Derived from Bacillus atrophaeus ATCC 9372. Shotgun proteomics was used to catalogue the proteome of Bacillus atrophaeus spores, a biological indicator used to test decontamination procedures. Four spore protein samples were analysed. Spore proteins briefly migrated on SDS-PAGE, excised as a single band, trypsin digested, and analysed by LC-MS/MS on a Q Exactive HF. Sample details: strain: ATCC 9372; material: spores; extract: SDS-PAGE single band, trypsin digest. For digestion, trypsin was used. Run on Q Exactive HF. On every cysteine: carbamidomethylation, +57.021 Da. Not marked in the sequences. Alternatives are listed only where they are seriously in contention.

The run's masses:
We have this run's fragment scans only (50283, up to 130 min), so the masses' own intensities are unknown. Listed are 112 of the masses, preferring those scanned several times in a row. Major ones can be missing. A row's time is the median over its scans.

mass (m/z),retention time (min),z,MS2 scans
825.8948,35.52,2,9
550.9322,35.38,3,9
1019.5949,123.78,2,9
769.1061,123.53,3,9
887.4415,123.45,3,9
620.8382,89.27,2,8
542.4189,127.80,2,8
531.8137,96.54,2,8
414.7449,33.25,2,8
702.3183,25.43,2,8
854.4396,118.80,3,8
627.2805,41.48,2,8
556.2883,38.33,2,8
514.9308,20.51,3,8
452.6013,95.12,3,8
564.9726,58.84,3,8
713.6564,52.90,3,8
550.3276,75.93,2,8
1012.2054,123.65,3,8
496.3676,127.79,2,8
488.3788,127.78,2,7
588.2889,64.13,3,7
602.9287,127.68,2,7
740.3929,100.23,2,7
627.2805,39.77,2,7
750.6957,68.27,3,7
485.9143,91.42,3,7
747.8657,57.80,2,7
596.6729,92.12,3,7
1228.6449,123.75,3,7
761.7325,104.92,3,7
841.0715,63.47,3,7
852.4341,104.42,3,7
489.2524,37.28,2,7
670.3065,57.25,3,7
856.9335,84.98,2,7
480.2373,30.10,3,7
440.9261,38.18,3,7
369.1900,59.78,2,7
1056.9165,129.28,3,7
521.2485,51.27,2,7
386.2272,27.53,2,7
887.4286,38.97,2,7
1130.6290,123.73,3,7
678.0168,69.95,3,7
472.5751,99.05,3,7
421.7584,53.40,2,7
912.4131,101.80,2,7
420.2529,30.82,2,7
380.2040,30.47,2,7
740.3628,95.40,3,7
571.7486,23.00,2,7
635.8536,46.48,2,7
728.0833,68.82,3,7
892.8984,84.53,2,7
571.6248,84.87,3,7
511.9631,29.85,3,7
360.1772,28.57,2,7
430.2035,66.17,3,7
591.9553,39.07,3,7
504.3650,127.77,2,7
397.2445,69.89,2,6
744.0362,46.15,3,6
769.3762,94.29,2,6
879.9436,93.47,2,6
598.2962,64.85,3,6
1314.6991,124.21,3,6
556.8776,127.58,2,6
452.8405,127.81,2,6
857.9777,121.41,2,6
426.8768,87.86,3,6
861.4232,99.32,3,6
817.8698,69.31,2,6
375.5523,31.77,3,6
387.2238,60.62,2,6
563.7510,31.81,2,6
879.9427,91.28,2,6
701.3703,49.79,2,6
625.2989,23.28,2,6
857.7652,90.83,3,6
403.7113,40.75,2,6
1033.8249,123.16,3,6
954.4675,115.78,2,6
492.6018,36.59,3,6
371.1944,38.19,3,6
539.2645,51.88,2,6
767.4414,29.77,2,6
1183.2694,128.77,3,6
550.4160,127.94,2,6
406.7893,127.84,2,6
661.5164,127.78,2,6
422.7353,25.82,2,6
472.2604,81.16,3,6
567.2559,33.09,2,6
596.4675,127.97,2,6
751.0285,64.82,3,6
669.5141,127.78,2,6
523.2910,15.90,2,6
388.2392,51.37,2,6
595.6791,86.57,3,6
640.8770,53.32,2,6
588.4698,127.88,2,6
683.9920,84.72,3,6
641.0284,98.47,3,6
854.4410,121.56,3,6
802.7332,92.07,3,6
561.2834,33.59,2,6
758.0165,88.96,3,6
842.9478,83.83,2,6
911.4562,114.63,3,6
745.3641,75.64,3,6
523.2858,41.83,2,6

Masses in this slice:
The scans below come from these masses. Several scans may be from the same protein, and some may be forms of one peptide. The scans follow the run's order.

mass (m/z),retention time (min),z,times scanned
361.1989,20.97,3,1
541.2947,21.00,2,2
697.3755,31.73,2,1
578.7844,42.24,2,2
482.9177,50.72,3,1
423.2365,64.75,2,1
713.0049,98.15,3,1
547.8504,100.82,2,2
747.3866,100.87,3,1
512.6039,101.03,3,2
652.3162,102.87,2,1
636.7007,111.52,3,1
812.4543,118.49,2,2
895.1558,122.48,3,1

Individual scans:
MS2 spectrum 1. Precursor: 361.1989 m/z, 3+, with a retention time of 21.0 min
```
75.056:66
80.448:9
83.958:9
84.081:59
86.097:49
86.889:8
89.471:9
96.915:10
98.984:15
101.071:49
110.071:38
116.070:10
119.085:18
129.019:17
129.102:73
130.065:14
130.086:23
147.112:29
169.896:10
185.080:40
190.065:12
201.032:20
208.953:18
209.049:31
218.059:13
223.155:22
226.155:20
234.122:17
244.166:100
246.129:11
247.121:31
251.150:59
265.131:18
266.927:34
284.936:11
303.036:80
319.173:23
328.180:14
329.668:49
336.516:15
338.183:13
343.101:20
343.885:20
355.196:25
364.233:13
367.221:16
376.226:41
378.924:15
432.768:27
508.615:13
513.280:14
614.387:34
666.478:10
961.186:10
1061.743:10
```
Potential peptides:
- GCLHLKEPK - 0.99
Peaks accounted for: y2 at 244.166, y1-H2O at 129.102, imm. K-NH3 at 84.081, imm. L/I at 86.097, y6^2 at 376.226, imm. H at 110.071, y5 at 614.387, y1 at 147.112, y7^2 at 432.768, b6^2 at 355.196, y1-NH3 at 130.086, y2-H2O at 226.155, y6-H2O^2 at 367.221, internal LHL at 364.233, b2 at 218.059, a2 at 190.065

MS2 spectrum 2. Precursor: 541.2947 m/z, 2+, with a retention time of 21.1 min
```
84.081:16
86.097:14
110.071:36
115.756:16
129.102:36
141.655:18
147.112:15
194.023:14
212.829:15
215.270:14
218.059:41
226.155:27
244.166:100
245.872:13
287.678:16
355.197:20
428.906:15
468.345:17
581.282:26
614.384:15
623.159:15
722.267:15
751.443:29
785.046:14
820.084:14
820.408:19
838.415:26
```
Same neutral mass as scan 1, at another charge and at about the same time. Shared peaks include that scan's b2, b6^2, y1, y2 and y5.
Potential peptides:
- GCLHLKEPK - 0.99
Peaks accounted for: y2 at 244.166, b2 at 218.059, imm. H at 110.071, y1-H2O at 129.102, y6 at 751.443, y2-H2O at 226.155, b7 at 838.415, b5 at 581.282, b6^2 at 355.197, b7-H2O at 820.408, imm. K-NH3 at 84.081, y5 at 614.384, y1 at 147.112, imm. L/I at 86.097

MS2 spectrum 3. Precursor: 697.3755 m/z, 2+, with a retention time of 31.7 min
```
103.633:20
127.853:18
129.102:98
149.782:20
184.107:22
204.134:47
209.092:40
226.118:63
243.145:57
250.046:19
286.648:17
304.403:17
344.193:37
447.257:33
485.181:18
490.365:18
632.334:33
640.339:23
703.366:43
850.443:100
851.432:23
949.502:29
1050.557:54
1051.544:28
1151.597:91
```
Potential peptides:
- NKTTVFAGQSGVGK - 0.99
Peaks accounted for: y9 at 850.443, y1-H2O at 129.102, y12 at 1151.597, b2-NH3 at 226.118, b2 at 243.145, y11 at 1050.557, y2 at 204.134, y8 at 703.366, b3 at 344.193, y5 at 447.257, y7 at 632.334, y10 at 949.502

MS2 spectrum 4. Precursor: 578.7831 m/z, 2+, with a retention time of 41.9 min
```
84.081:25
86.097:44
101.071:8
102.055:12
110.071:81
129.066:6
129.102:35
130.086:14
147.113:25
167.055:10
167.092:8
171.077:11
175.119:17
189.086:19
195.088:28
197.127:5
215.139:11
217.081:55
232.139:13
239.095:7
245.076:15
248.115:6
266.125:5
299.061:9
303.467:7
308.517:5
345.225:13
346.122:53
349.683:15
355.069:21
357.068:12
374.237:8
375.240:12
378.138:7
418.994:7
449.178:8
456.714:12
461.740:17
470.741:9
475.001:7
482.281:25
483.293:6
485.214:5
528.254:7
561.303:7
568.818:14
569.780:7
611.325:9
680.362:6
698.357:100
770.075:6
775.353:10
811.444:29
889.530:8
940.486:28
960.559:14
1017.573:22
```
Potential peptides:
- TDEISEHLGR - 0.99
Peaks accounted for: y6 at 698.357, imm. H at 110.071, b2 at 217.081, b3 at 346.122, imm. L/I at 86.097, y7 at 811.444, y8 at 940.486, y4 at 482.281, a2 at 189.086, y1 at 175.119, y8-H2O^2 at 461.740, y6^2 at 349.683, internal DE at 245.076, y3 at 345.225, y2 at 232.139, imm. E at 102.055, y8^2 at 470.741, y5 at 611.325, y9^2 at 528.254, p-H2O^2 at 569.780

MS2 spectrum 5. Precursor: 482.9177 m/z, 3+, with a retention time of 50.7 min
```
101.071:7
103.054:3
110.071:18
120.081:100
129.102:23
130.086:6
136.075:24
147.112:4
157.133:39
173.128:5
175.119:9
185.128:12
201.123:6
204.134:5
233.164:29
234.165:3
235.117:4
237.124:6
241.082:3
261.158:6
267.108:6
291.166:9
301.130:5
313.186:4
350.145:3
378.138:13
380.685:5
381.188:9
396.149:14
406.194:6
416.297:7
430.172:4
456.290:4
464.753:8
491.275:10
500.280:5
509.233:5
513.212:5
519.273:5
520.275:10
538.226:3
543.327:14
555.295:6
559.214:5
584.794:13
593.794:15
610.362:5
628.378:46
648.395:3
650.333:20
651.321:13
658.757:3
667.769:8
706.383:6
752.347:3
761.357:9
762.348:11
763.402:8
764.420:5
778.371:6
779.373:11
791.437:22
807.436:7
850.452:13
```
Potential peptides:
- FLEEHYPDRLK - 0.99
Peaks accounted for: imm. F at 120.081, y5 at 628.378, a2 at 233.164, imm. Y at 136.075, y1-H2O at 129.102, y6 at 791.437, y10^2 at 650.333, imm. H at 110.071, y9^2 at 593.794, internal EEH at 396.149, y9-H2O^2 at 584.794, internal EEH-H2O at 378.138, y7^2 at 464.753, y3 at 416.297, b2 at 261.158, y1-NH3 at 130.086, internal EH at 267.108, y5-H2O at 610.362, internal HY at 301.130, internal LEEH at 509.233, internal EEHY at 559.214, y1 at 147.112, internal EHY at 430.172
Probably mixed in: AIQMLDSGK, charge 2, m/z 481.75; its peaks: b2 at 185.128, y2 at 204.134, y3 at 291.166, b3 at 313.186, y4 at 406.194, y5 at 519.273, y7 at 778.371

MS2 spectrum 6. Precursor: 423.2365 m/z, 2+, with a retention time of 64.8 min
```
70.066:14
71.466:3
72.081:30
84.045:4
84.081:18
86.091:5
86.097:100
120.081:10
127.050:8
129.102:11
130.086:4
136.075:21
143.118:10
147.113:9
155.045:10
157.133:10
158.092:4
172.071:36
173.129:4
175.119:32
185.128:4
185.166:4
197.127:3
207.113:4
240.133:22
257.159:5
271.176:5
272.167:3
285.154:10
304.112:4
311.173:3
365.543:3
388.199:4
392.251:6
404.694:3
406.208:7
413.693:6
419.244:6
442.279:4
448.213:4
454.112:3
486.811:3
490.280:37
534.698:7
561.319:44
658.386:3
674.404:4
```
Potential peptides:
- GNIAAMLR - 0.99
Peaks accounted for: imm. L/I at 86.097, y5 at 561.319, y4 at 490.280, b2 at 172.071, y1 at 175.119, b3 at 285.154, internal IA-CO at 157.133, b2-NH3 at 155.045, y3 at 419.244, y2-NH3 at 271.176, a3 at 257.159, y6 at 674.404, internal IA at 185.128, y1-NH3 at 158.092

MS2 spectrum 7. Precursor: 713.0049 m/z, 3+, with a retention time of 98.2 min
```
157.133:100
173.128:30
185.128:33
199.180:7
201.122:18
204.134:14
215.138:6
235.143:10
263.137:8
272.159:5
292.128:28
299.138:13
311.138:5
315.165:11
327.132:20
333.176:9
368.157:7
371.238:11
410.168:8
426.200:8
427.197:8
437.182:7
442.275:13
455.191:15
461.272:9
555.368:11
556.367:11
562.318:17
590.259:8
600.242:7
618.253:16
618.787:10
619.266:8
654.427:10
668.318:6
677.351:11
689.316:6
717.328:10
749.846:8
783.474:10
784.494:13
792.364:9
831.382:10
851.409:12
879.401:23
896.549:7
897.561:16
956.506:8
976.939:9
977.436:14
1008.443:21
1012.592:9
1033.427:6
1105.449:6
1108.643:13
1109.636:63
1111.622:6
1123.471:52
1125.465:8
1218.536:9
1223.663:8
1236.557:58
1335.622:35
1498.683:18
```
Potential peptides:
- ALSGFYYVLDESDDTKEGK - 0.99
Peaks accounted for: a2 at 157.133, y11 at 1236.557, y10 at 1123.471, y12 at 1335.622, b2 at 185.128, internal LS-CO at 173.128, internal SGF at 292.128, y8 at 879.401, y9 at 1008.443, internal YY at 327.132, y13 at 1498.683, internal LS at 201.122, y5 at 562.318, internal SGFY at 455.191, y2 at 204.134, y17^2 13C at 977.436, internal YY-CO at 299.138, y6 at 677.351, y3-H2O at 315.165, y11^2 at 618.787, internal YV-CO at 235.143, y14^2 at 831.382, y7 at 792.364, y17^2 at 976.939, y4 at 461.272, y11-H2O at 1218.536, y3 at 333.176, internal YYV at 426.200, internal YV at 263.137, y13^2 at 749.846, internal GFY at 368.157, y10-H2O at 1105.449, y12^2 at 668.318, b3 at 272.159, internal FY at 311.138

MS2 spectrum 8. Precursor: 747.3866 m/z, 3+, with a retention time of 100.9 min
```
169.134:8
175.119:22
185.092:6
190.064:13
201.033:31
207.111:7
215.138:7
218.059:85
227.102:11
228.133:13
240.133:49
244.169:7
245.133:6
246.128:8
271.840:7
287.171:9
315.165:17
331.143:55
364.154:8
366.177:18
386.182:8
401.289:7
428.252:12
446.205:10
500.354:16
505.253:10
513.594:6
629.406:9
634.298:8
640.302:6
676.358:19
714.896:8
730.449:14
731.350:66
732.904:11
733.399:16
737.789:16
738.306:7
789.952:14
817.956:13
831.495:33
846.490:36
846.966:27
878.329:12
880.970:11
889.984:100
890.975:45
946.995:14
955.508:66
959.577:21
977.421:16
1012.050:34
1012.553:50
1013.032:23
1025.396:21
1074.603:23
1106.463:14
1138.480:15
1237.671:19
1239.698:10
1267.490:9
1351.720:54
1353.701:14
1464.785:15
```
Potential peptides:
- GCLMSGGLINYDKTTEVIIR - 0.99
Peaks accounted for: y16^2 at 889.984, b2 at 218.059, y17^2 at 955.508, b3 at 331.143, y11 at 1351.720, y18^2 13C at 1012.553, y18^2 at 1012.050, y7 at 831.495, y9 at 1074.603, y1 at 175.119, y8 at 959.577, y11^2 at 676.358, y10 at 1237.671, internal SGGL at 315.165, y4 at 500.354, y12^2 13C at 733.399, y12 at 1464.785, y17-NH3^2 at 946.995, y6 at 730.449, internal IN at 228.133, y14^2 at 817.956, a2 at 190.064, y16-H2O^2 at 880.970, y12^2 at 732.904, y5 at 629.406, y3 at 401.289, internal LM at 245.133

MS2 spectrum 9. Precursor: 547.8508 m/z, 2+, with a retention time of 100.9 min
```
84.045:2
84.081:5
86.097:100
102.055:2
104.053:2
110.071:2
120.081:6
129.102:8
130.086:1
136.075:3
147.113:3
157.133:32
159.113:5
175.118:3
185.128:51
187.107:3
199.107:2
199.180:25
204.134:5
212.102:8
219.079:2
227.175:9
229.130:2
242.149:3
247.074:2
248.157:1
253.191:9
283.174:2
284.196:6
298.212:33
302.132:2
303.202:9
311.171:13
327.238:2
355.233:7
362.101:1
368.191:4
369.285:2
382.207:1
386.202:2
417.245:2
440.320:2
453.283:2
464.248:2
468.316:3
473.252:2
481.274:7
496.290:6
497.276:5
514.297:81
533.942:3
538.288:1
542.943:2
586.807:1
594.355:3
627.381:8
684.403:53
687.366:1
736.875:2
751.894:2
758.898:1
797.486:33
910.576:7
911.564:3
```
Potential peptides:
- ALIIGIPNVGK - 0.99
Peaks accounted for: imm. L/I at 86.097, y5 at 514.297, y7 at 684.403, b2 at 185.128, y8 at 797.486, b3 at 298.212, a2 at 157.133, internal LI-CO at 199.180, internal PNV at 311.171, internal LI at 227.175, y3 at 303.202, internal PN at 212.102, y6 at 627.381, y1-H2O at 129.102, y9 at 910.576, internal IIG at 284.196, y2 at 204.134, y5-NH3 at 497.276, imm. K-NH3 at 84.081, internal PNVG at 368.191, b5 at 468.316, y2-NH3 at 187.107, y1 at 147.113, y4 at 417.245, a5 at 440.320, y1-NH3 at 130.086, internal GIPN at 382.207

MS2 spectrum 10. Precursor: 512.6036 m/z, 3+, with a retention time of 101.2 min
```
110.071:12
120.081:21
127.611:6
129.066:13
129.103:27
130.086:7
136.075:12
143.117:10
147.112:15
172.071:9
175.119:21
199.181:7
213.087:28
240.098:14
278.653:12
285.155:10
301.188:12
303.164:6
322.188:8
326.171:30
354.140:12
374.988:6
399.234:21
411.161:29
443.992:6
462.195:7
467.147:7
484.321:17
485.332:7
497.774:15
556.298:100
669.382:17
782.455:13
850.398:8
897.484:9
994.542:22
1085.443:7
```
Potential peptides:
- EQNGLPDIIPHFR - 0.99
Peaks accounted for: y4 at 556.298, internal LPD at 326.171, b4-H2O at 411.161, internal PD at 213.087, y8 at 994.542, y1 at 175.119, imm. F at 120.081, y5 at 669.382, y8^2 at 497.774, b2-H2O at 240.098, y6 at 782.455, b3-H2O at 354.140, y4^2 at 278.653, imm. H at 110.071, internal NGL at 285.155, y7 at 897.484, internal NG at 172.071, y2 at 322.188, b8-NH3 at 850.398

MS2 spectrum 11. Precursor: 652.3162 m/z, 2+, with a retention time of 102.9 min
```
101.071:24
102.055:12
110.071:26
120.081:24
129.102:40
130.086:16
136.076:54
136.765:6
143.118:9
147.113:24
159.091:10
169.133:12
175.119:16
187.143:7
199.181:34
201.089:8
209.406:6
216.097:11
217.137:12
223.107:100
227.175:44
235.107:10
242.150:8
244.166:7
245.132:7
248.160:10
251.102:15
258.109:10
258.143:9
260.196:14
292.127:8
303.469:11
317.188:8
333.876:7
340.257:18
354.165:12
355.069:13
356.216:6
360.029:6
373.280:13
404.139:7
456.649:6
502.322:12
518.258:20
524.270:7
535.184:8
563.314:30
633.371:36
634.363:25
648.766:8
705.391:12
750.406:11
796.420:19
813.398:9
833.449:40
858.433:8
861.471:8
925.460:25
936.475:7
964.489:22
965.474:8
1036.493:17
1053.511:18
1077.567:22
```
Potential peptides:
- SYQEYMELLK - 0.99
Peaks accounted for: a2 at 223.107, imm. Y at 136.076, y1-H2O at 129.102, y5 at 633.371, y7 at 925.460, imm. Q at 101.071, y1 at 147.113, y8-H2O^2 at 518.258, y6 at 796.420, y8 at 1053.511, y8-NH3 at 1036.493, y1-NH3 at 130.086, b2 at 251.102, y2 at 260.196, y3 at 373.280, imm. E at 102.055, y4 at 502.322, y5^2 at 317.188, internal ELL at 356.216
Probably mixed in: LILMGAAAPAFTK, charge 2, m/z 652.38; its peaks: b2 at 227.175, y2 at 248.160, b3 at 340.257, y5 at 563.314, y7 at 705.391, y9 at 833.449, y10 at 964.489, y11 at 1077.567

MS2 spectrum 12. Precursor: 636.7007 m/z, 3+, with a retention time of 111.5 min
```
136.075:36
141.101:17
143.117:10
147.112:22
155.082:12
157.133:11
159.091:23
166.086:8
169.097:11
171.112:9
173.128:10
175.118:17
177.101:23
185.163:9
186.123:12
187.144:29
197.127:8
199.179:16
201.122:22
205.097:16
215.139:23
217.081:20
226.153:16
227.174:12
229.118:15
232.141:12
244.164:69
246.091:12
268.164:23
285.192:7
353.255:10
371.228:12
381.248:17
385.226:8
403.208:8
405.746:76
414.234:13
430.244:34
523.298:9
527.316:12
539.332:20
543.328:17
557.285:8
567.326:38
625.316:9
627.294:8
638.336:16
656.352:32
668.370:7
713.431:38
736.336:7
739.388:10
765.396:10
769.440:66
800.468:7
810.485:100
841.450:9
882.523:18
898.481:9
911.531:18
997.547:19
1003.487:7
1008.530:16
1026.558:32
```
Potential peptides:
- VGKELELLDTPGILWPK - 0.99
Peaks accounted for: y7 at 810.485, y7^2 at 405.746, y2 at 244.164, b7 at 769.440, internal PGILW at 567.326, y6 at 713.431, y3 at 430.244, y9 at 1026.558, b6 at 656.352, imm. W at 159.091, b3-NH3 at 268.164, y1 at 147.112, internal LD-CO at 201.122, internal DT at 217.081, b9 at 997.547, y8 at 911.531, b8 at 882.523, y4 at 543.328, internal PGIL at 381.248, internal LL-CO at 199.179, y2-H2O at 226.153, internal LD at 229.118, b4 at 414.234, internal LL at 227.174, internal KEL at 371.228, internal PG at 155.082, internal GK at 186.123, b5 at 527.316, internal GI-CO at 143.117, internal GI at 171.112, b7^2 at 385.226, b3 at 285.192

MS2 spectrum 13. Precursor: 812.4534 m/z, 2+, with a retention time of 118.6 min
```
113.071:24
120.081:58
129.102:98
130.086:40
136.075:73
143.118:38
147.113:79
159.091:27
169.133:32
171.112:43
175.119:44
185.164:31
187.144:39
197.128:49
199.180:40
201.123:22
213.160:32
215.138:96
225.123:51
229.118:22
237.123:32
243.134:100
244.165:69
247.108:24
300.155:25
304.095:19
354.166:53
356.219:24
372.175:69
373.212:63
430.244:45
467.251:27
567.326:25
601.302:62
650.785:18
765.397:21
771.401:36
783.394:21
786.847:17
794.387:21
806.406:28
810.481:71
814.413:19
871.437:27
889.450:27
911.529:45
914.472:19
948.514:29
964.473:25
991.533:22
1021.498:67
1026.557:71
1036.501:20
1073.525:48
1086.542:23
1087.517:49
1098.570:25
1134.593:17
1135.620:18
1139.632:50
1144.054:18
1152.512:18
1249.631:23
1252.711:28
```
Compared with scan 12, the neutral mass is about 284.19 Da lighter. The peaks in common include that scan's y1, y2, y3, y7, y8 and y9. Moved by the same mass: scan 12's b5 to 243.134 (b2 here).
Potential peptides:
- ELELLDTPGILWPK - 0.99
Peaks accounted for: b2 at 243.134, y1-H2O at 129.102, a2 at 215.138, y1 at 147.113, y9 at 1026.557, y7 at 810.481, y2 at 244.165, b3 at 372.175, b3-H2O at 354.166, b2-H2O at 225.123, y10 at 1139.632, y8 at 911.529, y3 at 430.244, y1-NH3 at 130.086, y11 at 1252.711, b4-H2O at 467.251, imm. W at 159.091, internal PGILW at 567.326, internal LEL at 356.219, b7 at 814.413

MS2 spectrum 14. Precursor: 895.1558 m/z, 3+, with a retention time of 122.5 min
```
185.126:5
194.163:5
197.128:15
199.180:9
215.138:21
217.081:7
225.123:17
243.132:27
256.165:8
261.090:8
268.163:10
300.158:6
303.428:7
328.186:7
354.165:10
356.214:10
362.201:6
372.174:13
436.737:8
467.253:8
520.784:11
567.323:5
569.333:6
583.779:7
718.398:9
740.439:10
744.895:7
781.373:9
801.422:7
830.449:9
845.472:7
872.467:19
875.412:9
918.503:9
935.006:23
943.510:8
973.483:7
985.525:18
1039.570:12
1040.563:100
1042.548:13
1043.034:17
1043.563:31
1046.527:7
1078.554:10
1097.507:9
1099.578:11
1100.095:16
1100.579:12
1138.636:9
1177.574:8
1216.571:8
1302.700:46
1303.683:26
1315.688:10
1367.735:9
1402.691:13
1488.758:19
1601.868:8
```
Potential peptides:
- ELELLDTPGILWPKFEDELVGLR picked at isotope +1 - 0.90
Peaks accounted for: y11 at 1302.700, b2 at 243.132, y16^2 at 935.006, a2 at 215.138, y12 at 1488.758, y17^2 at 985.525, b2-H2O at 225.123, y18^2 at 1043.034, b3 at 372.174, y19^2 at 1099.578, b3-H2O at 354.165, internal PGI at 268.163, internal LEL at 356.214, y13 at 1601.868, b4-H2O at 467.253, y12^2 at 744.895, y13^2 at 801.422, internal PGILW at 567.323

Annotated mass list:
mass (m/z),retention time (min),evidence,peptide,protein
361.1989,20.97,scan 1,GCLHLKEPK,rsgA
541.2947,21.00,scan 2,GCLHLKEPK,rsgA
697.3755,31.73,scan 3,NKTTVFAGQSGVGK,rsgA
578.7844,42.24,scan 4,TDEISEHLGR,rsgA
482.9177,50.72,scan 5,FLEEHYPDRLK,rbgA
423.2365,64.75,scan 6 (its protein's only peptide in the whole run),GNIAAMLR,Nuclease inhibitor (A0ABM5LXC5) (rests on one peptide)
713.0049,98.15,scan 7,ALSGFYYVLDESDDTKEGK,rsgA
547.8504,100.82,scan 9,ALIIGIPNVGK,rbgA
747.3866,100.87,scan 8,GCLMSGGLINYDKTTEVIIR,rbgA
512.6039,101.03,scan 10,EQNGLPDIIPHFR,rsgA
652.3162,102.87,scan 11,SYQEYMELLK,tmcAL
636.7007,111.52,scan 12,VGKELELLDTPGILWPK,rbgA
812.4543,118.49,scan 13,ELELLDTPGILWPK,rbgA
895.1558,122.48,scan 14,ELELLDTPGILWPKFEDELVGLR picked at isotope +1,rbgA

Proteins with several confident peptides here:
- Scans 1, 2, 3, 4, 7 and 10: 5 peptides of Small ribosomal subunit biogenesis GTPase RsgA (rsgA, A0ABM5LWA7). These scans cover residues 9-27, 153-179, 194-203 and 258-266 of its 300 residues.
- Scans 5, 8, 9, 12, 13 and 14: 6 peptides of Ribosome biogenesis GTPase A (rbgA, A0ABM5LW78). These scans cover residues 123-133, 163-188, 212-222 and 246-265 of its 281 residues.